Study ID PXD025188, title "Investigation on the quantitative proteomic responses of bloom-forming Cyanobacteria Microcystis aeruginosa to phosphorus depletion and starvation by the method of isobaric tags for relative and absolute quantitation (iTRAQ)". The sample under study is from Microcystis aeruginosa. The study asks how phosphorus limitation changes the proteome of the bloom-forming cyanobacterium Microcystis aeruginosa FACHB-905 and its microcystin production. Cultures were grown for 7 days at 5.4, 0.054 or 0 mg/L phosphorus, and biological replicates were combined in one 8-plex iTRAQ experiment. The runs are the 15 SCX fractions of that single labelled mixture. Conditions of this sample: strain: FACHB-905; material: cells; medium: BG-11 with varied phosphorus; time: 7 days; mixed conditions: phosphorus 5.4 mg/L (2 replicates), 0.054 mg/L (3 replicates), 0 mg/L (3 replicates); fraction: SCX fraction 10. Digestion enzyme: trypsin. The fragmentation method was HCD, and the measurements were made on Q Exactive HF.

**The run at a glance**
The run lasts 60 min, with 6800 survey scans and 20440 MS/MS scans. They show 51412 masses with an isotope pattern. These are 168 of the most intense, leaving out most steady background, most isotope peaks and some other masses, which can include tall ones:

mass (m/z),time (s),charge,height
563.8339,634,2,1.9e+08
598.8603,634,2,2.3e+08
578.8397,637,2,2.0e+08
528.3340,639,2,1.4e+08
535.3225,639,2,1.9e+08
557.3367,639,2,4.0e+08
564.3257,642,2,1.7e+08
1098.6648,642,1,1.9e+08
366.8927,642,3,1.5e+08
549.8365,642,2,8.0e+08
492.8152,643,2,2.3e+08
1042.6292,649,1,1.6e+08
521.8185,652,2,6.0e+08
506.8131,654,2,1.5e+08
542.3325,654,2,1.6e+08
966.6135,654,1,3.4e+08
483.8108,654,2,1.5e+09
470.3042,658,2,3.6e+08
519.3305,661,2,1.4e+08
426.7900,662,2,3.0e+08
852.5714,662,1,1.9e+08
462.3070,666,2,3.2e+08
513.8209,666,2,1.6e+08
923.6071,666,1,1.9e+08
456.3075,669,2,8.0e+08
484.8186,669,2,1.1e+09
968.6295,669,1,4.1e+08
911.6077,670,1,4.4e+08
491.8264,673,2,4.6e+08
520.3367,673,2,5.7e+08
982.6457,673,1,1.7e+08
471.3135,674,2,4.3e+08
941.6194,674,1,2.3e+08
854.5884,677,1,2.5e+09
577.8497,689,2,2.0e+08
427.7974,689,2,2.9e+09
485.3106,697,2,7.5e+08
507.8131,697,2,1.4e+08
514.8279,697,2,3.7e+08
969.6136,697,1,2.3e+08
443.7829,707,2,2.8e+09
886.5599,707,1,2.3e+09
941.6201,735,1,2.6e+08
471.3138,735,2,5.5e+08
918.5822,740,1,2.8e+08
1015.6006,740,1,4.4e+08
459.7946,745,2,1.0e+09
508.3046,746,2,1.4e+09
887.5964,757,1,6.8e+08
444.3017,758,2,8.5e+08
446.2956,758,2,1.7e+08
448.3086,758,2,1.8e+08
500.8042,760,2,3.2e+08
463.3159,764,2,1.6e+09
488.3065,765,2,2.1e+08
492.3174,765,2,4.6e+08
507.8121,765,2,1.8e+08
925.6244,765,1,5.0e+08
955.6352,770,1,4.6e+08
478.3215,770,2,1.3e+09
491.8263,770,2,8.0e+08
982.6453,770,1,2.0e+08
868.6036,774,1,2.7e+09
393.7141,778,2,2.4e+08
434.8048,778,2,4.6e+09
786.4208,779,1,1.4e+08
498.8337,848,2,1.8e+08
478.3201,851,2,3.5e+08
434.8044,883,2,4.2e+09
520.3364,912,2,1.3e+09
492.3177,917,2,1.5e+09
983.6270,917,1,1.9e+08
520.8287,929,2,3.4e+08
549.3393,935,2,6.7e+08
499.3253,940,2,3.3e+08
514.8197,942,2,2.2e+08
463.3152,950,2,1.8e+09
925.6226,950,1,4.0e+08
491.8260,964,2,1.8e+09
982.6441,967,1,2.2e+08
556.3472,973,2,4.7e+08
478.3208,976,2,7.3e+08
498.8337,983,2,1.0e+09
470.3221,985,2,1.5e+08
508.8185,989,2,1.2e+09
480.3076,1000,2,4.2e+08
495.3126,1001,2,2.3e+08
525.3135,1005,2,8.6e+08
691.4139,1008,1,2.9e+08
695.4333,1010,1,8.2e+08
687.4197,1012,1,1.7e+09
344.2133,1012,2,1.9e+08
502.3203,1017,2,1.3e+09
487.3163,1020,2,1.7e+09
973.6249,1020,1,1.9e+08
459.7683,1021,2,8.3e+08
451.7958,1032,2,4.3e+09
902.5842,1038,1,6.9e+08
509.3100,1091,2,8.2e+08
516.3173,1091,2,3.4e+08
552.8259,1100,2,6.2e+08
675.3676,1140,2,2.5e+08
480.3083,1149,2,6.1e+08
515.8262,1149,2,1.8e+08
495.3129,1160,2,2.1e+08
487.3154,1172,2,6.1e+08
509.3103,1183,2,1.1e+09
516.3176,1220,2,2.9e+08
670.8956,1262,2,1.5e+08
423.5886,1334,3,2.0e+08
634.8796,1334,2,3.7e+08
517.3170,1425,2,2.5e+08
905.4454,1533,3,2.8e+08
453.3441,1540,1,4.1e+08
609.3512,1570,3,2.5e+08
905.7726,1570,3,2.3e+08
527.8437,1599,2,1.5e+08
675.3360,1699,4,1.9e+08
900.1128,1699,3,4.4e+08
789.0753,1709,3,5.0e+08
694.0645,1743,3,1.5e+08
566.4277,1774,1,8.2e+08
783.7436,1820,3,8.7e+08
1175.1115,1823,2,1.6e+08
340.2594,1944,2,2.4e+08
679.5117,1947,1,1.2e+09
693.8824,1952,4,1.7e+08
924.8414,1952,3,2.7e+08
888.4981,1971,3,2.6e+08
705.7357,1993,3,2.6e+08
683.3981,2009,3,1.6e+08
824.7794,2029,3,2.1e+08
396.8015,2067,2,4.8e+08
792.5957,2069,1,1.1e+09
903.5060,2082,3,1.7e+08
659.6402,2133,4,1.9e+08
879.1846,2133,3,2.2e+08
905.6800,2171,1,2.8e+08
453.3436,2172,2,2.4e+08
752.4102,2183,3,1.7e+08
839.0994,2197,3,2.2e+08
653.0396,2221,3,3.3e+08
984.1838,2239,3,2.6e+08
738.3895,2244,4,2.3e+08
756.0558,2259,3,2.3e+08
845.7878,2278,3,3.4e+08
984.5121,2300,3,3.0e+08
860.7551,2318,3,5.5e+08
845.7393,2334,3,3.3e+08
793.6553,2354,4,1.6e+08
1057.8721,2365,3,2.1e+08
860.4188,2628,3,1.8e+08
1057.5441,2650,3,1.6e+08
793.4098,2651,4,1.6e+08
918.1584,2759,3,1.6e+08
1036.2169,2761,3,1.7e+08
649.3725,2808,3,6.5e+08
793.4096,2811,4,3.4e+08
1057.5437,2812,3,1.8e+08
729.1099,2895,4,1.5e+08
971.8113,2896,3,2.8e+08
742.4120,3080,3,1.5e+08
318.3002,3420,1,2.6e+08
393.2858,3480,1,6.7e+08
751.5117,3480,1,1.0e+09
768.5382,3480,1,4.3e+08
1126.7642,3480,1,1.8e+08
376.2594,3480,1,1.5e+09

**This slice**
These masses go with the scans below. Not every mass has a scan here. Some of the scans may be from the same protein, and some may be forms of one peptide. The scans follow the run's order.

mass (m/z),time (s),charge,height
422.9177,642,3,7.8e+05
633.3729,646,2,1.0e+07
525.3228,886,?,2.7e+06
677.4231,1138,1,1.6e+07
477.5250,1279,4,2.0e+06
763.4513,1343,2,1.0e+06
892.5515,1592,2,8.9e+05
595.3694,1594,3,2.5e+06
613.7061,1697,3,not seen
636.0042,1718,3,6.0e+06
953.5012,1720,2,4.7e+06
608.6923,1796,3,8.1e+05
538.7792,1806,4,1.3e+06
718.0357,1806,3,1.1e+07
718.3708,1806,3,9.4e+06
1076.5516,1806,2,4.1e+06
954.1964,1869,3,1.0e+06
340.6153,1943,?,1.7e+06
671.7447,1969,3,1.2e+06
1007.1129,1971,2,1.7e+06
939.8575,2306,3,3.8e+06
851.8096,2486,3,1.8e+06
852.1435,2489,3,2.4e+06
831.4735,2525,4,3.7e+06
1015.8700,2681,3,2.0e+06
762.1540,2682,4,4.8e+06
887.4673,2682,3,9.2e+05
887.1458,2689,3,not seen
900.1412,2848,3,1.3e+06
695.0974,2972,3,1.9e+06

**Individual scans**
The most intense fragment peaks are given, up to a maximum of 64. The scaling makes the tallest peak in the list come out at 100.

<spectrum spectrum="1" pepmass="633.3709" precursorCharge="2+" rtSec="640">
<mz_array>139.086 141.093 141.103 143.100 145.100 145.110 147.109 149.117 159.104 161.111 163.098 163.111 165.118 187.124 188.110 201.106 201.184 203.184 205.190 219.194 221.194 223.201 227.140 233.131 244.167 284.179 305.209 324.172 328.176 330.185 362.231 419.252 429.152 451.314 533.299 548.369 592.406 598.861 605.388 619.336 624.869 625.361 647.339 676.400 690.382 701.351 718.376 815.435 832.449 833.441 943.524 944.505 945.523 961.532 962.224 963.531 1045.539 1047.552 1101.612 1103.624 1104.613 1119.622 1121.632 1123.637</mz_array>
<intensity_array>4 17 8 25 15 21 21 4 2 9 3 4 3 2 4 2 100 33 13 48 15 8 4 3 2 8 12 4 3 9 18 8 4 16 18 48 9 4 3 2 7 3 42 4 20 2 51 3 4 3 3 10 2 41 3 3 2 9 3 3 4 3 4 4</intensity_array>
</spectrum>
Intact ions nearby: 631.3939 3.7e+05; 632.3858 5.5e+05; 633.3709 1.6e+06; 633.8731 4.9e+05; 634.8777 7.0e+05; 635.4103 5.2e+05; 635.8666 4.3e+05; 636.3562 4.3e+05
Putative peptide: [+304.2054]-GGNNAPK[+304.2054], near certain, 99%
From: RNA-binding protein (MAE_02510, B0JM56)
Labelled peaks: 718.38 (b5); 548.37 (y2); 647.34 (b4); 690.38 (a5); 533.30 (b3); 362.23 (b1); 451.31 (y1); 305.21 (tag ion); 419.25 (b2); 624.87 (parent-NH3++); 815.44 (b6); 701.35 (b5-NH3)

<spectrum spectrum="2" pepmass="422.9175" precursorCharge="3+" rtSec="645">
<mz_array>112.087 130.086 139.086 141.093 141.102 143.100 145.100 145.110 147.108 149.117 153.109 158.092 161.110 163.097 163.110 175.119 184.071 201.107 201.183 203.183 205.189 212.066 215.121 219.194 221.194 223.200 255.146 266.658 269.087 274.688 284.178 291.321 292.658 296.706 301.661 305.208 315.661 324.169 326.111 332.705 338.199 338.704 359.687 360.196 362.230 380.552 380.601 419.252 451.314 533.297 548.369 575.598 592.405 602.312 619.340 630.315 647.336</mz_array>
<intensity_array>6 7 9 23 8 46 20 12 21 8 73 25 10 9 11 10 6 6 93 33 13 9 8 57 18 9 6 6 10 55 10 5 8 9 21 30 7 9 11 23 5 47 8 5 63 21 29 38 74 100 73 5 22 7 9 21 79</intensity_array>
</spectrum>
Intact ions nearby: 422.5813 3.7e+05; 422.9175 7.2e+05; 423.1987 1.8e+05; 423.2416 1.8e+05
Putative peptide: [+304.2054]-GGNNAPK[+304.2054] with an M+1 precursor, near certain, 99%
From: RNA-binding protein (MAE_02510, B0JM56)
Labelled peaks: 533.30 (b3); 647.34 (b4); 451.31 (y1); 548.37 (y2); 362.23 (b1); 274.69 (y2++); 419.25 (b2); 305.21 (tag ion); 630.32 (b4-NH3); 619.34 (a4)

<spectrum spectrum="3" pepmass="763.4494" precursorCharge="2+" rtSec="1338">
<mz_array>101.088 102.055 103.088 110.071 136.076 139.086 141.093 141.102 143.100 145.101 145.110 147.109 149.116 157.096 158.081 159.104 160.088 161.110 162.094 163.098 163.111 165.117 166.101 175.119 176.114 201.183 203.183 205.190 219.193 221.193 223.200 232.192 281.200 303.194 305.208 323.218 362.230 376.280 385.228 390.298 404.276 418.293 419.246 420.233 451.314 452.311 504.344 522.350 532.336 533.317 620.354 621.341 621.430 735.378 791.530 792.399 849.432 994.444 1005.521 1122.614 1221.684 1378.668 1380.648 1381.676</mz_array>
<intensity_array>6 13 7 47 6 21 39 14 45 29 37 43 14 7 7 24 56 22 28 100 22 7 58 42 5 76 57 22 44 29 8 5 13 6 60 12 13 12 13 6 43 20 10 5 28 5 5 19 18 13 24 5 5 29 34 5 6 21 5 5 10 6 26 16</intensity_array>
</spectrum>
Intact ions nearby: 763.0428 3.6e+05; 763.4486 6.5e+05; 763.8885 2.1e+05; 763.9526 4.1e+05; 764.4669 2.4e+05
Putative peptide: [+304.2054]-VTDN[+0.9840]GIVAK[+304.2054], likely, 80%
From: Uncharacterized protein (MAE_37770, B0JPM5), if the peptide is right
Labelled peaks: 305.21 (tag ion); 404.28 (b1); 791.53 (y5); 735.38 (b4); 451.31 (y1); 620.35 (b3); 522.35 (y2); 376.28 (a1); 621.43 (y3); 792.40 (b5); 504.34 (y2-H2O); 1122.61 (y8)

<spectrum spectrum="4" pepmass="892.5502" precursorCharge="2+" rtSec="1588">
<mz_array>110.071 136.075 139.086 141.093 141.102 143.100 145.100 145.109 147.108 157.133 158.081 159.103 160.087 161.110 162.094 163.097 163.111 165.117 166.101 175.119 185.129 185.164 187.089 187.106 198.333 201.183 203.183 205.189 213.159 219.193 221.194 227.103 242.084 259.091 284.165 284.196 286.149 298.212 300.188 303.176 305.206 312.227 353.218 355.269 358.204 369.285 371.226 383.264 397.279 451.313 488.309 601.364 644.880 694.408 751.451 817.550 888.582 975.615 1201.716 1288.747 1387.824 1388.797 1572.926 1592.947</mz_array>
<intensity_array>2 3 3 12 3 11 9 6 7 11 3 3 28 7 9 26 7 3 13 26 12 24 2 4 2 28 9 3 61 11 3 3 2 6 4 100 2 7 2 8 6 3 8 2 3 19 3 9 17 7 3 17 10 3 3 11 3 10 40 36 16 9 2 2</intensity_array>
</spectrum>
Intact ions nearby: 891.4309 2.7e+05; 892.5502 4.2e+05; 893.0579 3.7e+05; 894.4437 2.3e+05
Putative peptide: VIAIVSPESAPIK[+304.2054]R, near certain, 99%
From: Putative regulatory protein MAE_11840 (MAE_11840, B0JSW2)
Labelled peaks: 284.20 (b3); 213.16 (b2); 1201.72 (y8); 1288.75 (y9); 175.12 (y1); 185.16 (a2); 369.29 (a4); 397.28 (b4); 601.36 (y8++); 1387.82 (y10); 185.13 (IA internal); 157.13 (IA-CO internal); 817.55 (y4); 644.88 (y9++); 975.62 (y6); 298.21 (IAI internal); 187.11 (VS internal); 888.58 (y5); 227.10 (PE internal); 371.23 (AIVS internal); 694.41 (y10++); 300.19 (IVS internal); 1592.95 (b13-NH3)

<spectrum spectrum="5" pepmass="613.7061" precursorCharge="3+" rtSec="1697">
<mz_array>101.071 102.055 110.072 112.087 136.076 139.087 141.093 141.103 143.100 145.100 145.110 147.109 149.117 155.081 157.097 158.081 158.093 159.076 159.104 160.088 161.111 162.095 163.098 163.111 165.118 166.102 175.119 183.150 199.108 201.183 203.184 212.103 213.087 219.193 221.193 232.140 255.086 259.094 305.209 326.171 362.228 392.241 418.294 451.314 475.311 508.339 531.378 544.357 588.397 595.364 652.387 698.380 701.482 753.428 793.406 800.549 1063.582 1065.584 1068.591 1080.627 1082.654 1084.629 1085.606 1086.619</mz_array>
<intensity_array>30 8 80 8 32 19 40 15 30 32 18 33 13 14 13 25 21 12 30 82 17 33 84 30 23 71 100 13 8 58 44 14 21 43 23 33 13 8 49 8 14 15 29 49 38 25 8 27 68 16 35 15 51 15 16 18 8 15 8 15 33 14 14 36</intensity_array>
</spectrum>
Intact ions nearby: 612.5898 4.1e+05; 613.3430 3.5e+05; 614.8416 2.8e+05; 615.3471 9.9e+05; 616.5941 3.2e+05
Putative peptide: [+304.2054]-GLILVTGQTGSGK[+304.2054], near certain, 99%
From: Twitching motility protein (pilT, B0JN68)
Labelled peaks: 588.40 (b3); 701.48 (b4); 451.31 (y1); 305.21 (tag ion); 475.31 (b2); 652.39 (y4); 101.07 (immonium Q); 508.34 (y2); 800.55 (b5); 595.36 (y3); 753.43 (y5); 362.23 (b1)

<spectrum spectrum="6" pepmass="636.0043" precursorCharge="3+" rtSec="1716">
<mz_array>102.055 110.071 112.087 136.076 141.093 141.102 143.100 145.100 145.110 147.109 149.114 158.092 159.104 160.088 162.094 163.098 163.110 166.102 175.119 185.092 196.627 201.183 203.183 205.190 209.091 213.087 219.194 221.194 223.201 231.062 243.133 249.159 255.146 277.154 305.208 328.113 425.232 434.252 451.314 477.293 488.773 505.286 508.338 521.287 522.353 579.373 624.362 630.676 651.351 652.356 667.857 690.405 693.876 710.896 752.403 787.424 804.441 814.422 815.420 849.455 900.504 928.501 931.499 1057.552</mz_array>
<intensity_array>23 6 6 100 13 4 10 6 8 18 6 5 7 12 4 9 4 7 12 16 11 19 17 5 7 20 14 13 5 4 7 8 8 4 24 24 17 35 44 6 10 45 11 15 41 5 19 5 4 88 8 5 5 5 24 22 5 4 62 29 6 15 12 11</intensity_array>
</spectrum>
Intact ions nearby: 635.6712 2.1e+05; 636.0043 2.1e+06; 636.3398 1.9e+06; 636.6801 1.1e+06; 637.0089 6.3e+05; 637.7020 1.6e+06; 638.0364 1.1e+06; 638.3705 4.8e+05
Putative peptide: [+304.2054]-EAFYLEPDDAK[+304.2054], near certain, 99%
From: Uncharacterized protein (MAE_37770, B0JPM5)
Labelled peaks: 136.08 (immonium Y); 652.36 (b3); 815.42 (b4); 505.29 (b2); 451.31 (y1); 522.35 (y2); 434.25 (b1); 849.46 (y5); 328.11 (PDD internal); 305.21 (tag ion); 752.40 (y4); 102.06 (immonium E); 787.42 (a4); 213.09 (PD internal); 624.36 (a3); 425.23 (y5++); 185.09 (PD-CO internal); 928.50 (b5); 1057.55 (b6); 249.16 (YL-CO internal); 243.13 (LE internal); 477.29 (a2); 900.50 (a5); 277.15 (YL internal); 231.06 (DD internal)

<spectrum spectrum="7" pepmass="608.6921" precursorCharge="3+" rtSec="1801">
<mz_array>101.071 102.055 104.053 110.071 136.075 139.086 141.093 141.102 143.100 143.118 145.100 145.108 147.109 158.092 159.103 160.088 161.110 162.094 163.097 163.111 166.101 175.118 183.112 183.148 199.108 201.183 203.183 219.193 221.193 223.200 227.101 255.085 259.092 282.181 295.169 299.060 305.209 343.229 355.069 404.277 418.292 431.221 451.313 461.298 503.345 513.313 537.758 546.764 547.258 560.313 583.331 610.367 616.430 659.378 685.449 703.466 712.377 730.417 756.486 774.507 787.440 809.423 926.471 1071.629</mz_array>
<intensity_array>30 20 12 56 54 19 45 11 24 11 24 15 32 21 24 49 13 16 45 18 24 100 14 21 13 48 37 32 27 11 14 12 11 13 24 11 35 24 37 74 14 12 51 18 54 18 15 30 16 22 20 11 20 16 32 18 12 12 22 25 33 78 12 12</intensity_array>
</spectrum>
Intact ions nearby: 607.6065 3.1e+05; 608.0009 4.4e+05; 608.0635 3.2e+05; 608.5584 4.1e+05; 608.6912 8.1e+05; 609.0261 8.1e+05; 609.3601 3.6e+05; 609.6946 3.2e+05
Putative peptide: [+304.2054]-VVLSAIQPETVAHR, near certain, 99%
From: Putative regulatory protein MAE_11840 (MAE_11840, B0JSW2)
Labelled peaks: 175.12 (y1); 809.42 (y7); 404.28 (b1); 110.07 (immonium H); 503.35 (b2); 685.45 (b4-H2O); 101.07 (immonium Q); 774.51 (b5); 756.49 (b5-H2O); 158.09 (y1-NH3); 616.43 (b3); 102.06 (immonium E); 583.33 (y5); 703.47 (b4); 712.38 (y6)

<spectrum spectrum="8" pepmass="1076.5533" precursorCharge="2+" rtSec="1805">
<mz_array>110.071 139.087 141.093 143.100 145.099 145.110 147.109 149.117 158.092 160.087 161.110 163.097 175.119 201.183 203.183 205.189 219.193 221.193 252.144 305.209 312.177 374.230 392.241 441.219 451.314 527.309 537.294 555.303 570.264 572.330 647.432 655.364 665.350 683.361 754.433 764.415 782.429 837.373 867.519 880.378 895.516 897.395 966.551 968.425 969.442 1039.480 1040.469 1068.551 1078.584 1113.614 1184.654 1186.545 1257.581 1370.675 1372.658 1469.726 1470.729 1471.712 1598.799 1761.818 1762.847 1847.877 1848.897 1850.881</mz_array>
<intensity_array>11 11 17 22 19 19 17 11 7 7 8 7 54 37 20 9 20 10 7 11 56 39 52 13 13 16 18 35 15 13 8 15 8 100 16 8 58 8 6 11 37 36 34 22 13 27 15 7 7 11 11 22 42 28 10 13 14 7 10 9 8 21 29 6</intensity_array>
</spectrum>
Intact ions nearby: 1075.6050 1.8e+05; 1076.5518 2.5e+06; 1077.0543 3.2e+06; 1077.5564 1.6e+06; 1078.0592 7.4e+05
Putative peptide: [+304.2054]-SYQVIAFAAPTEEEHR, near certain, 99%
From: Polyphosphate kinase-2-related domain-containing protein (MAE_62470, B0JL70)
Labelled peaks: 683.36 (b3); 782.43 (b4); 312.18 (y2); 175.12 (y1); 392.24 (b1); 1257.58 (y11); 895.52 (b5); 897.40 (y7); 555.30 (b2); 966.55 (b6); 1370.68 (y12); 1039.48 (y9); 1186.55 (y10); 968.43 (y8); 537.29 (b2-H2O); 527.31 (a2); 754.43 (a4); 655.36 (a3); 570.26 (y4); 1470.73 (y13 M+1); 441.22 (y3); 1469.73 (y13); 110.07 (immonium H); 880.38 (y7-NH3); 1113.61 (b7); 1184.65 (b8); 305.21 (tag ion); 665.35 (b3-H2O); 764.42 (b4-H2O); 158.09 (y1-NH3); 867.52 (a5)

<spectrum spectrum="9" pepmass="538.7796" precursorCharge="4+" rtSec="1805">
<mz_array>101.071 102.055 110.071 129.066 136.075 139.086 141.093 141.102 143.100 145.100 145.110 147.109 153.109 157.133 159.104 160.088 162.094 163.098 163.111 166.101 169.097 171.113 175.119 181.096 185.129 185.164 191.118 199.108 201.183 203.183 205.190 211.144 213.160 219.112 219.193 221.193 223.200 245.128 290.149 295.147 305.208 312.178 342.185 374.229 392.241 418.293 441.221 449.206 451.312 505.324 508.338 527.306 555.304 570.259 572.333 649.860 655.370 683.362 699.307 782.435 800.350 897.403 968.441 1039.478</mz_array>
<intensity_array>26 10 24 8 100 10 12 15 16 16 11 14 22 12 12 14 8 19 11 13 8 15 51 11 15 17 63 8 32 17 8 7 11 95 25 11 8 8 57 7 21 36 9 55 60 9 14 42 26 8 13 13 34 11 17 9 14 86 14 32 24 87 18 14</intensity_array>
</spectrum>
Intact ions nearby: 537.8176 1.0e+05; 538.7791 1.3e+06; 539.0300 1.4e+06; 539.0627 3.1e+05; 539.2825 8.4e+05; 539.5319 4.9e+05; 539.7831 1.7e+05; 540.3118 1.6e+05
The same neutral mass as scan 8, in a different charge state and at about the same time. Recurring here: scan 8's b4, y1, y2, y3, y4, y7, y8 and y9.
Putative peptide: [+304.2054]-SYQVIAFAAPTEEEHR, near certain, 99%
From: Polyphosphate kinase-2-related domain-containing protein (MAE_62470, B0JL70)
Labelled peaks: 136.08 (immonium Y); 219.11 (AF internal); 897.40 (y7); 683.36 (b3); 191.12 (AF-CO internal); 392.24 (b1); 290.15 (AFA internal); 175.12 (y1); 449.21 (y7++); 312.18 (y2); 555.30 (b2); 782.44 (b4); 101.07 (immonium Q); 800.35 (y6); 110.07 (immonium H); 968.44 (y8); 185.16 (VI-CO internal); 141.10 (AP-CO internal); 171.11 (PT-CO internal); 185.13 (IA internal); 1039.48 (y9); 699.31 (y5); 441.22 (y3); 655.37 (a3); 527.31 (a2); 157.13 (IA-CO internal); 570.26 (y4); 181.10 (PT-H2O internal); 213.16 (VI internal); 102.06 (immonium E); 199.11 (PT internal); 169.10 (AP internal); 295.15 (y2-NH3)

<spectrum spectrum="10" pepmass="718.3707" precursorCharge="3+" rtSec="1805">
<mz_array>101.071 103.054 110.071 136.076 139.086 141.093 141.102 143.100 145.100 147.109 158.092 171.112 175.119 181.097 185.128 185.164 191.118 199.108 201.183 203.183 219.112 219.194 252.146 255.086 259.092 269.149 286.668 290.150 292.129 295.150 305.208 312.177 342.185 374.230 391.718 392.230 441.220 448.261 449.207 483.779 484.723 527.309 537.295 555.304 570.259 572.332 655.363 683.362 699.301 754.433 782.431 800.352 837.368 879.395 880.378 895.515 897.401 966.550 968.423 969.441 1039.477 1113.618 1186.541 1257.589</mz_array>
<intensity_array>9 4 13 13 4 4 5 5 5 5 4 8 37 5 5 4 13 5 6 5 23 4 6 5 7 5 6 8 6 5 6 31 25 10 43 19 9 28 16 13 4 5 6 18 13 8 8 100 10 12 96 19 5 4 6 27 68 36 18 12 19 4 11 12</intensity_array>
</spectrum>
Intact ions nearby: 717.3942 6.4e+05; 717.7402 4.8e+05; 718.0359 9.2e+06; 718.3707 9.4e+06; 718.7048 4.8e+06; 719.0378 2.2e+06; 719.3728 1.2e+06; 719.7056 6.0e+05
Putative peptide: [+304.2054]-SYQVIAFAAPTEEEHR with an M+1 precursor, near certain, 99%
From: Polyphosphate kinase-2-related domain-containing protein (MAE_62470, B0JL70)
Labelled peaks: 683.36 (b3); 782.43 (b4); 897.40 (y7); 175.12 (y1); 966.55 (b6); 312.18 (y2); 895.52 (b5); 219.11 (AF internal); 800.35 (y6); 1039.48 (y9); 555.30 (b2); 449.21 (y7++); 191.12 (AF-CO internal); 570.26 (y4); 110.07 (immonium H); 136.08 (immonium Y); 754.43 (a4); 1257.59 (y11); 1186.54 (y10); 699.30 (y5); 441.22 (y3); 101.07 (immonium Q); 290.15 (AFA internal); 655.36 (a3); 171.11 (PT-CO internal); 259.09 (EE internal); 537.30 (b2-H2O); 292.13 (YQ internal); 880.38 (y7-NH3); 181.10 (PT-H2O internal); 199.11 (PT internal); 295.15 (y2-NH3); 527.31 (a2); 185.13 (IA internal); 879.40 (y7-H2O); 158.09 (y1-NH3); 484.72 (y8++); 1113.62 (b7)

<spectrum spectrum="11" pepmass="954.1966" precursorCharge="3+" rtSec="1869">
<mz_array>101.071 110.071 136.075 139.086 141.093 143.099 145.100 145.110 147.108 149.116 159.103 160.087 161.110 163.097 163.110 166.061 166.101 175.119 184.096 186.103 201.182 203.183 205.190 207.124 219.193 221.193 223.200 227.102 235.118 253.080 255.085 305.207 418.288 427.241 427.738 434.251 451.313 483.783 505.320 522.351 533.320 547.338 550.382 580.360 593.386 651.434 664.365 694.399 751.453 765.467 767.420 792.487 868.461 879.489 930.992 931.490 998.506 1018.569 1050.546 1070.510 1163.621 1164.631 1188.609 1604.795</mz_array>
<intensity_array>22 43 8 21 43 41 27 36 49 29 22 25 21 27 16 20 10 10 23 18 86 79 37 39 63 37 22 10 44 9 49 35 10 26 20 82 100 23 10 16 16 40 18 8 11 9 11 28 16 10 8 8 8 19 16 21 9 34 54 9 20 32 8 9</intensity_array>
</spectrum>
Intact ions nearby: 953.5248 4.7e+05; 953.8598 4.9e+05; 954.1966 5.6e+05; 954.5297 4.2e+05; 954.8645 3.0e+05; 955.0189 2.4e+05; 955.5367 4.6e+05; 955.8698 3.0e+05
Putative peptide: [+304.2054]-EIFGQGNIPHPDGSLQVNTVK[+304.2054] with an M+2 precursor, near certain, 98%
From: Uncharacterized protein (MAE_47310, B0JUV5)
Labelled peaks: 451.31 (y1); 434.25 (b1); 1050.55 (b7); 110.07 (immonium H); 547.34 (b2); 305.21 (tag ion); 1164.63 (b8 M+1); 694.40 (b3); 101.07 (immonium Q); 1163.62 (b8); 879.49 (b5); 550.38 (y2); 765.47 (y4); 651.43 (y3)

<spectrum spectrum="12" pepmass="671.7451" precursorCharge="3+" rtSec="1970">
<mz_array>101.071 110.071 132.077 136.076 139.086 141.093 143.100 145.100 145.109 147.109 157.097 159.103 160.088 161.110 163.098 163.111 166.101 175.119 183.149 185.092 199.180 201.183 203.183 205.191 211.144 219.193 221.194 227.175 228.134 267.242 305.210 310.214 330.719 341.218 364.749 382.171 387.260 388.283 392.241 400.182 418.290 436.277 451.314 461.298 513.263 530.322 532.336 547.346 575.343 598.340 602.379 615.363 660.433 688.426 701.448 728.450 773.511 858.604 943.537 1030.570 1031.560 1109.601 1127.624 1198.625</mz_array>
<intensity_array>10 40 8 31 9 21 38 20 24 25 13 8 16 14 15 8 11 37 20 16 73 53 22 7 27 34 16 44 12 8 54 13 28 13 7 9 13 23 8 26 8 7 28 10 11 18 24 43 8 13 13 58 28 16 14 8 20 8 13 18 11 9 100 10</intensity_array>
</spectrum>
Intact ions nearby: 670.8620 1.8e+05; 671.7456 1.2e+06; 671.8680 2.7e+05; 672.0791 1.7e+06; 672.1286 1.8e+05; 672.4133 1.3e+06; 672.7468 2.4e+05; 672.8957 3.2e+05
Putative peptide: LLNK[+304.2054]LPSSQIPLVMR, near certain, 99%
From: Polyphosphate kinase-2-related domain-containing protein (MAE_62470, B0JL70)
Labelled peaks: 1127.62 (y10); 199.18 (a2); 615.36 (y5); 305.21 (tag ion); 227.18 (b2); 175.12 (y1); 660.43 (LNK[+304.2054] internal); 400.18 (PSSQ internal); 773.51 (b4); 1030.57 (y9); 310.21 (PLV internal); 943.54 (y8); 341.22 (b3); 598.34 (y5-NH3); 387.26 (b4++); 513.26 (PSSQI internal); 101.07 (immonium Q); 1109.60 (y10-H2O); 728.45 (y6)

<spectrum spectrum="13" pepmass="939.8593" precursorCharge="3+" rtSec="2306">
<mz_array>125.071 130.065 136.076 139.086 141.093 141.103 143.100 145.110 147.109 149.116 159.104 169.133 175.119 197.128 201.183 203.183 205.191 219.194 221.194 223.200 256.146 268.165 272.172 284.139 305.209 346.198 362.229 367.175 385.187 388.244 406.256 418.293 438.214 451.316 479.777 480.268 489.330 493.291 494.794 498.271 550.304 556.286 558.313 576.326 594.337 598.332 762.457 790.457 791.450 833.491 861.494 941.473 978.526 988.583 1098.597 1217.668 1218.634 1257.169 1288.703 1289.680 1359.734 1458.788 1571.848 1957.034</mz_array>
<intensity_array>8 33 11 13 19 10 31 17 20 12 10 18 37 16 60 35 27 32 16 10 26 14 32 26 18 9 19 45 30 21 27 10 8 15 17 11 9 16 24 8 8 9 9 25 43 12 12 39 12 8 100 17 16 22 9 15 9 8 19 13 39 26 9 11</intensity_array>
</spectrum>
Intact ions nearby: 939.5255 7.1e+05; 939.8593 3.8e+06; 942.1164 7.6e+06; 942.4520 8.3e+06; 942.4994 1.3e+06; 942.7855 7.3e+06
Putative peptide: [+304.2054]-TSTPVAPWTIVAANDK[+304.2054]YFAR with an M+1 precursor, near certain, 99%
From: Polyphosphate kinase-2-related domain-containing protein (MAE_62470, B0JL70)
Labelled peaks: 861.49 (b6); 367.18 (PWT-H2O internal); 594.34 (b3); 790.46 (b5); 1359.73 (y9); 175.12 (y1); 385.19 (PWT internal); 406.26 (b1); 1458.79 (y10); 576.33 (b3-H2O); 494.79 (y5++); 988.58 (y5); 1288.70 (y8); 305.21 (tag ion); 978.53 (y14++); 493.29 (b2); 1217.67 (y7); 268.17 (PVA internal); 136.08 (immonium Y); 556.29 (y4); 498.27 (PWTI internal)

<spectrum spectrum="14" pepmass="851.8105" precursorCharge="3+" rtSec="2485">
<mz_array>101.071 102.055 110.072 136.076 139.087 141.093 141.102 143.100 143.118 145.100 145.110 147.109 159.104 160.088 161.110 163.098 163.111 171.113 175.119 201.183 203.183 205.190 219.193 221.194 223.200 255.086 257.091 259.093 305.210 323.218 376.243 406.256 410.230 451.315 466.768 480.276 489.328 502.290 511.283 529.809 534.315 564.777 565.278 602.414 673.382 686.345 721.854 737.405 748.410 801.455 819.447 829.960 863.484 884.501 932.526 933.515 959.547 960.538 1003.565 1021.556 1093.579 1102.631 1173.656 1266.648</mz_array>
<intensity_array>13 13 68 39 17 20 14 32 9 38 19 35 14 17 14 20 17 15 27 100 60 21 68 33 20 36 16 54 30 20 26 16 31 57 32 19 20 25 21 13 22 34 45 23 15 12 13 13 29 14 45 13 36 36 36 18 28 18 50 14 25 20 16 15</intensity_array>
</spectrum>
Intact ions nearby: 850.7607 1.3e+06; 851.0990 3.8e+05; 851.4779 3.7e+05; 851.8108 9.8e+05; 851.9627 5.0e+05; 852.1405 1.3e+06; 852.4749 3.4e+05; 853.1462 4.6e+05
Putative peptide: [+304.2054]-ALINQDVAAFITEPIQGHGVR, very likely, 90%
From: N-acetylornithine aminotransferase (argD, B0JLH6)
Labelled peaks: 110.07 (immonium H); 863.48 (y8); 748.41 (y14++); 959.55 (b6); 175.12 (y1); 376.24 (b1); 1093.58 (y10); 602.41 (b3); 489.33 (b2); 102.06 (immonium E); 101.07 (immonium Q)

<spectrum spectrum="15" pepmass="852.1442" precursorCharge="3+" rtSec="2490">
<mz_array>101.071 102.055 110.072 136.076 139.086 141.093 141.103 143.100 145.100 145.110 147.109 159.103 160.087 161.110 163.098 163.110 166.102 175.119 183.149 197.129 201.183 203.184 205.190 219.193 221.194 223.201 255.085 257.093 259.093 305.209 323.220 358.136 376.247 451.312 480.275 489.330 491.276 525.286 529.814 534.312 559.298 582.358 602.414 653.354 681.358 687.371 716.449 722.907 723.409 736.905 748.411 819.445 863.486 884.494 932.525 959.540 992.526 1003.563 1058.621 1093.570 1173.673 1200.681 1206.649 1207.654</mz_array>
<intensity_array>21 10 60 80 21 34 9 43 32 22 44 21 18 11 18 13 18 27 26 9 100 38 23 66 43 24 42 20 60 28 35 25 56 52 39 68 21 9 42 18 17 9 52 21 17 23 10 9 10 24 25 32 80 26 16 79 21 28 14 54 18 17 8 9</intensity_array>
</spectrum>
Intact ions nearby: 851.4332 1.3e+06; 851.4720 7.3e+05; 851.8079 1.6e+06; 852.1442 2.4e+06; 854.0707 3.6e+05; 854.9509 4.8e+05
Putative peptide: [+304.2054]-ALINQDVAAFITEPIQGHGVR with an M+1 precursor, near certain, 99%
From: N-acetylornithine aminotransferase (argD, B0JLH6)
Labelled peaks: 863.49 (y8); 959.54 (b6); 489.33 (b2); 110.07 (immonium H); 376.25 (b1); 1093.57 (y10); 602.41 (b3); 305.21 (tag ion); 175.12 (y1); 358.14 (NQD internal); 748.41 (y14++); 653.35 (y6); 992.53 (y9); 101.07 (immonium Q); 1200.68 (b9); 1058.62 (b7); 102.06 (immonium E); 716.45 (b4); 525.29 (y5); 1207.65 (y11 M+1); 1206.65 (y11)

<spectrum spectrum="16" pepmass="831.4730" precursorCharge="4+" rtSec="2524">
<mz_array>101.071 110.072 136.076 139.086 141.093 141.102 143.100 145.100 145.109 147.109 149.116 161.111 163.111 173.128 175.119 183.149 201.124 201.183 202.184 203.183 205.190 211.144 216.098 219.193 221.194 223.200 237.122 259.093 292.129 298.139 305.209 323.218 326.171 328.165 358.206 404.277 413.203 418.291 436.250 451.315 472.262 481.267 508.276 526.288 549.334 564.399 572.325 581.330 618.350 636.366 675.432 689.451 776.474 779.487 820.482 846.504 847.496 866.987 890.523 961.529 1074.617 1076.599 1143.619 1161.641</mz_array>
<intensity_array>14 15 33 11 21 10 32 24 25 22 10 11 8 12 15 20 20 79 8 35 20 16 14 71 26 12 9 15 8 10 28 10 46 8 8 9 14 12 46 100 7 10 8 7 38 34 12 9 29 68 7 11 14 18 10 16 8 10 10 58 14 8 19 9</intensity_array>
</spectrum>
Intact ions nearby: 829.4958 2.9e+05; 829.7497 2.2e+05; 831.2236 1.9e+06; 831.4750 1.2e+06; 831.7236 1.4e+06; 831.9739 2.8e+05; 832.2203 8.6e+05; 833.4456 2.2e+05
Putative peptide: [+304.2054]-MLSPLDLSLSLDK[+304.2054]ETYQSQIK[+304.2054] with an M+1 precursor, near certain, 98%
From: Polyphosphate kinase-2-related domain-containing protein (MAE_62470, B0JL70)
Labelled peaks: 451.32 (y1); 636.37 (b3); 961.53 (b6); 326.17 (PLD internal); 436.25 (b1); 549.33 (b2); 564.40 (y2); 136.08 (immonium Y); 618.35 (b3-H2O); 305.21 (tag ion); 779.49 (y4); 846.50 (b5); 101.07 (immonium Q); 1074.62 (b7); 413.20 (SPLD internal); 890.52 (y5-NH3); 1161.64 (b8); 675.43 (y3-NH3); 526.29 (PLDLS internal)

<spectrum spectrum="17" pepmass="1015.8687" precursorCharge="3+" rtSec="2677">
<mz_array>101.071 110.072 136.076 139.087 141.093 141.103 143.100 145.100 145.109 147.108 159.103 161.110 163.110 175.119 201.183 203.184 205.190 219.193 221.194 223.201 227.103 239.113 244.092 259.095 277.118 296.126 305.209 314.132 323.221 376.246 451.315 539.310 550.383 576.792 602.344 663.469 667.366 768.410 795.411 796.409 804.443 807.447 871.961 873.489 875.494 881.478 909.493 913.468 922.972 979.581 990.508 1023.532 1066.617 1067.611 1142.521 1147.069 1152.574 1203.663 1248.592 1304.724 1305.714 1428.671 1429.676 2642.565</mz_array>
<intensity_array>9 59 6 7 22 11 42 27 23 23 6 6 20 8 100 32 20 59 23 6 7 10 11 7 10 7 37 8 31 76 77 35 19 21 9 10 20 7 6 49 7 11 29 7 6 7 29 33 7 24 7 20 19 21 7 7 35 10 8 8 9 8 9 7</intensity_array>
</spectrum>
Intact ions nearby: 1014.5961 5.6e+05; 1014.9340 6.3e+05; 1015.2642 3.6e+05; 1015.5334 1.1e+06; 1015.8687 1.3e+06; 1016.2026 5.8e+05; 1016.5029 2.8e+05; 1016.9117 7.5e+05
Putative peptide: [+304.2054]-AYQEINEFEAQLTHSGC[+57.0215]VLVK[+304.2054] with an M+1 precursor, likely, 80% or [+304.2054]-AYQEINEFEAQ[+0.9840]LTHSGC[+57.0215]VLVK[+304.2054], long shot, 15%
A deamidated peptide is hard to tell from a heavier isotope of the unmodified one.
From: Polyphosphate kinase-2-related domain-containing protein (MAE_62470, B0JL70)
Labelled peaks under the best match: 451.32 (y1); 376.25 (b1); 110.07 (immonium H); 796.41 (b4); 305.21 (tag ion); 1152.57 (b7); 539.31 (b2); 909.49 (b5); 979.58 (y6); 1067.61 (y7 M+1); 1023.53 (b6); 667.37 (b3); 1066.62 (y7); 550.38 (y2); 663.47 (y3); 1203.66 (y8); 1429.68 (b9 M+1); 602.34 (y8++); 101.07 (immonium Q); 1428.67 (b9); 1304.72 (y9); 768.41 (a4); 136.08 (immonium Y)

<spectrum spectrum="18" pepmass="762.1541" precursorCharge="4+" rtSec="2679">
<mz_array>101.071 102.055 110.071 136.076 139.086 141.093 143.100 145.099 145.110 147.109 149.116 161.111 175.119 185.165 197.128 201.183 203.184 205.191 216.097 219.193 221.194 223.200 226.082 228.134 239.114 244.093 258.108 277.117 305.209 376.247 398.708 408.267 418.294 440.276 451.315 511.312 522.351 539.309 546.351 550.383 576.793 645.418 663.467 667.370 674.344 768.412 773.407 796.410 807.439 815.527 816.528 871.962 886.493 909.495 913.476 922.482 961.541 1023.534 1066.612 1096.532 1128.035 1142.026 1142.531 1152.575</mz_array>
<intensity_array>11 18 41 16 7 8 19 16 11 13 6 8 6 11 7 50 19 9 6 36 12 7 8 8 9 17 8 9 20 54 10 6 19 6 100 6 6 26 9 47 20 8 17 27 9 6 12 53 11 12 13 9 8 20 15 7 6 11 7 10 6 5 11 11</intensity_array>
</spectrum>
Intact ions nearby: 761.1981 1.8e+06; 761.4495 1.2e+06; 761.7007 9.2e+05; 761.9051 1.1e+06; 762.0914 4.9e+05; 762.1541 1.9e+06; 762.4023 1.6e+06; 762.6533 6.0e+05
Putative peptide: [+304.2054]-AYQEINEFEAQLTHSGC[+57.0215]VLVK[+304.2054] with an M+1 precursor, near certain, 98%
From: Polyphosphate kinase-2-related domain-containing protein (MAE_62470, B0JL70)
Labelled peaks: 451.32 (y1); 376.25 (b1); 796.41 (b4); 550.38 (y2); 110.07 (immonium H); 667.37 (b3); 539.31 (b2); 909.50 (b5); 305.21 (tag ion); 102.06 (immonium E); 663.47 (y3); 244.09 (NE internal); 136.08 (immonium Y); 1142.53 (b17++ M+1); 1152.58 (b7); 1023.53 (b6); 101.07 (immonium Q); 277.12 (EF internal); 239.11 (TH internal); 226.08 (NE-H2O internal); 228.13 (IN internal); 258.11 (QE internal); 1066.61 (y7); 216.10 (NE-CO internal); 768.41 (a4); 511.31 (a2); 1142.03 (b17++)

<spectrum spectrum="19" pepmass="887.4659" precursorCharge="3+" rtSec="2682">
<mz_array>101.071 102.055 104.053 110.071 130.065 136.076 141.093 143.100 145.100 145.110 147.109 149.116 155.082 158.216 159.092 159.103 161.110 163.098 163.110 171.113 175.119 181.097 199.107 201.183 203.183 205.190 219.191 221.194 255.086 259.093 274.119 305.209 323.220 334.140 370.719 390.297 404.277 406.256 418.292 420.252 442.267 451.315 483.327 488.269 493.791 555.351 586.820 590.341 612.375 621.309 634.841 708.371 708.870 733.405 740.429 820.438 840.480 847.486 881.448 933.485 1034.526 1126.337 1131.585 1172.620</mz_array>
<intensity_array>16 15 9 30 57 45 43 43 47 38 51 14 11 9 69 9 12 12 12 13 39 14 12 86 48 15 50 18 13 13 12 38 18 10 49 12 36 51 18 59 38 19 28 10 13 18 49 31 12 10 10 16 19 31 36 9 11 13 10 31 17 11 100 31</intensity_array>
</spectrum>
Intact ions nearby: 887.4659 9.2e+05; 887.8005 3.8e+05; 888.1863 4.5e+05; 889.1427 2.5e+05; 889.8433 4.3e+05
Putative peptide: [+304.2054]-HLGQVFADWGLPTAEC[+57.0215]ITAIR with an M+1 precursor, near certain, 99%
From: Isopentenyl-diphosphate delta-isomerase (fni, B0JHR7)
Labelled peaks: 1131.59 (y10); 159.09 (immonium W); 420.25 (b5++); 370.72 (b4++); 586.82 (b8++); 175.12 (y1); 305.21 (tag ion); 442.27 (b1); 740.43 (b4); 1172.62 (b8); 933.49 (y8); 733.41 (y6); 110.07 (immonium H); 708.87 (b10++ M+1); 555.35 (b2); 1034.53 (y9); 101.07 (immonium Q); 708.37 (b10++); 102.06 (immonium E); 493.79 (b6++); 612.38 (b3); 334.14 (FAD internal); 881.45 (parent-NH3+++)

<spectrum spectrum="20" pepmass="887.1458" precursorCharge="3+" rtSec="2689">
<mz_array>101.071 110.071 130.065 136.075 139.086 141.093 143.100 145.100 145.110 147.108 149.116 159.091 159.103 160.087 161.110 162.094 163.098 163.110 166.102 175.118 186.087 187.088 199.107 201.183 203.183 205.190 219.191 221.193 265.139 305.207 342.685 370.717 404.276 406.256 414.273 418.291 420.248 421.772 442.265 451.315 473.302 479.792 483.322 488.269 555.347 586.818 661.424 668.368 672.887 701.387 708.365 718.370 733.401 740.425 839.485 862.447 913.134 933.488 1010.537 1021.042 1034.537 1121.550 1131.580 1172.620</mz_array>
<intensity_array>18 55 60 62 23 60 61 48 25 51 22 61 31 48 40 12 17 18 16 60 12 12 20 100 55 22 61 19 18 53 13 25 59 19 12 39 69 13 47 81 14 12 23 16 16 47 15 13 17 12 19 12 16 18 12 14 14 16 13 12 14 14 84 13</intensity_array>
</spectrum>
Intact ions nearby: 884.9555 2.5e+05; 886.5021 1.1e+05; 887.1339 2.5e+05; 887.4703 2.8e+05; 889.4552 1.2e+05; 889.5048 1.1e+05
Putative peptide: [+304.2054]-HLGQVFADWGLPTAEC[+57.0215]ITAIR, very likely, 90%
From: Isopentenyl-diphosphate delta-isomerase (fni, B0JHR7)
Labelled peaks: 1131.58 (y10); 420.25 (b5++); 159.09 (immonium W); 175.12 (y1); 110.07 (immonium H); 305.21 (tag ion); 442.27 (b1); 586.82 (b8++); 370.72 (b4++); 708.37 (b10++); 101.07 (immonium Q); 740.43 (b4); 933.49 (y8); 733.40 (y6); 555.35 (b2); 862.45 (y7); 1034.54 (y9); 1172.62 (b8); 414.27 (a1); 839.49 (b5)

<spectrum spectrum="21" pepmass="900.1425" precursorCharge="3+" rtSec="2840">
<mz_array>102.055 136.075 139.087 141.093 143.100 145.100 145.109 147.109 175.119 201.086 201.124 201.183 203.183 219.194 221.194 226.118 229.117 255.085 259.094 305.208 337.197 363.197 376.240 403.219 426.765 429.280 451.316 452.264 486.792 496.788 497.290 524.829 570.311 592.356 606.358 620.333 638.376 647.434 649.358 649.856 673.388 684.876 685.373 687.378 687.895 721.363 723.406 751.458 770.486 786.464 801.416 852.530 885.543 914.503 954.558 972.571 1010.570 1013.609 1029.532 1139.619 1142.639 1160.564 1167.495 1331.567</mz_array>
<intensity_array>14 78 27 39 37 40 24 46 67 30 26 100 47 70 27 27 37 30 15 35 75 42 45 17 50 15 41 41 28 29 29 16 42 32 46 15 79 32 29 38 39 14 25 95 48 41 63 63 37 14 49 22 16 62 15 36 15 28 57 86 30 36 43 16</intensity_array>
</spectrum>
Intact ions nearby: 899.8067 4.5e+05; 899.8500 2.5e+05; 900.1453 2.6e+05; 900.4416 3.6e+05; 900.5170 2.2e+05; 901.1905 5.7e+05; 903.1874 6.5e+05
Putative peptide: [+304.2054]-GYLITSAEVADLMDINPGAVTSR with an M+1 precursor, near certain, 99%
From: Uncharacterized protein (MAE_28340, B0JJL4)
Labelled peaks: 687.38 (y7); 1139.62 (b8); 638.38 (b3); 136.08 (immonium Y); 175.12 (y1); 751.46 (b4); 914.50 (y9); 1029.53 (y10); 801.42 (y8); 363.20 (y3); 721.36 (y14-H2O++); 1160.56 (y11); 226.12 (PGA internal); 1010.57 (b7); 102.06 (immonium E)

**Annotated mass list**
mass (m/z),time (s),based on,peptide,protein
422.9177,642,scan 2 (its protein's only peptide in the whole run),[+304.2054]-GGNNAPK[+304.2054] with an M+1 precursor,RNA-binding protein (B0JM56) (rests on one peptide)
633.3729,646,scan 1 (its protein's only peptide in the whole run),[+304.2054]-GGNNAPK[+304.2054],RNA-binding protein (B0JM56) (rests on one peptide)
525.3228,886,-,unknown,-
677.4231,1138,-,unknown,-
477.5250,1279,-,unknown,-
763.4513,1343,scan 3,[+304.2054]-VTDN[+0.9840]GIVAK[+304.2054] (uncertain),"Uncharacterized protein (B0JPM5), if the peptide is right"
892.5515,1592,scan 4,VIAIVSPESAPIK[+304.2054]R,MAE_11840
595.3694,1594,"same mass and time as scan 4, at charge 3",VIAIVSPESAPIK[+304.2054]R,MAE_11840
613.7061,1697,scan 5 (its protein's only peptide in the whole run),[+304.2054]-GLILVTGQTGSGK[+304.2054],pilT (rests on one peptide)
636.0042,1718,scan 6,[+304.2054]-EAFYLEPDDAK[+304.2054],Uncharacterized protein (B0JPM5)
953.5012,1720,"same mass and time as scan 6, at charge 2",[+304.2054]-EAFYLEPDDAK[+304.2054],Uncharacterized protein (B0JPM5)
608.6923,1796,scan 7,[+304.2054]-VVLSAIQPETVAHR,MAE_11840
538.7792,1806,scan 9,[+304.2054]-SYQVIAFAAPTEEEHR,Polyphosphate kinase-2-related domain-containing protein (B0JL70)
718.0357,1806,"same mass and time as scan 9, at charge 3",[+304.2054]-SYQVIAFAAPTEEEHR,Polyphosphate kinase-2-related domain-containing protein (B0JL70)
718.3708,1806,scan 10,[+304.2054]-SYQVIAFAAPTEEEHR with an M+1 precursor,Polyphosphate kinase-2-related domain-containing protein (B0JL70)
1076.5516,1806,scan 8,[+304.2054]-SYQVIAFAAPTEEEHR,Polyphosphate kinase-2-related domain-containing protein (B0JL70)
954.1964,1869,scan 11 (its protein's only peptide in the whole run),[+304.2054]-EIFGQGNIPHPDGSLQVNTVK[+304.2054] with an M+2 precursor,Uncharacterized protein (B0JUV5) (rests on one peptide)
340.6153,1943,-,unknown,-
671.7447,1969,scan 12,LLNK[+304.2054]LPSSQIPLVMR,Polyphosphate kinase-2-related domain-containing protein (B0JL70)
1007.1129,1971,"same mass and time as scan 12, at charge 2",LLNK[+304.2054]LPSSQIPLVMR,Polyphosphate kinase-2-related domain-containing protein (B0JL70)
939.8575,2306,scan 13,[+304.2054]-TSTPVAPWTIVAANDK[+304.2054]YFAR with an M+1 precursor,Polyphosphate kinase-2-related domain-containing protein (B0JL70)
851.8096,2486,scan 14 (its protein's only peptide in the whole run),[+304.2054]-ALINQDVAAFITEPIQGHGVR,argD (rests on one peptide)
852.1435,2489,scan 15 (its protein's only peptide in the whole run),[+304.2054]-ALINQDVAAFITEPIQGHGVR with an M+1 precursor,argD (rests on one peptide)
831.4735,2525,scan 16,[+304.2054]-MLSPLDLSLSLDK[+304.2054]ETYQSQIK[+304.2054] with an M+1 precursor,Polyphosphate kinase-2-related domain-containing protein (B0JL70)
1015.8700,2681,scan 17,[+304.2054]-AYQEINEFEAQLTHSGC[+57.0215]VLVK[+304.2054] with an M+1 precursor (uncertain),Polyphosphate kinase-2-related domain-containing protein (B0JL70)
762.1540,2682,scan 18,[+304.2054]-AYQEINEFEAQLTHSGC[+57.0215]VLVK[+304.2054] with an M+1 precursor,Polyphosphate kinase-2-related domain-containing protein (B0JL70)
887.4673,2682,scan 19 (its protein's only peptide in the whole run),[+304.2054]-HLGQVFADWGLPTAEC[+57.0215]ITAIR with an M+1 precursor,fni (rests on one peptide)
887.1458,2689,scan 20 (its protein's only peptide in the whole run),[+304.2054]-HLGQVFADWGLPTAEC[+57.0215]ITAIR,fni (rests on one peptide)
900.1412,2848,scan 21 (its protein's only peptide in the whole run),[+304.2054]-GYLITSAEVADLMDINPGAVTSR with an M+1 precursor,Uncharacterized protein (B0JJL4) (rests on one peptide)
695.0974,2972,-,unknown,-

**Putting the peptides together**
- Scans 4 and 7: 2 peptides of Putative regulatory protein MAE_11840 (MAE_11840, B0JSW2). These scans cover residues 19-32 and 63-76 of its 89 residues.
- Scans 8, 9, 10, 12, 13, 16, 17 and 18: 5 peptides of Polyphosphate kinase-2-related domain-containing protein (MAE_62470, B0JL70). These scans cover residues 1-21, 116-130, 327-342, 387-407 and 459-478 of its 497 residues.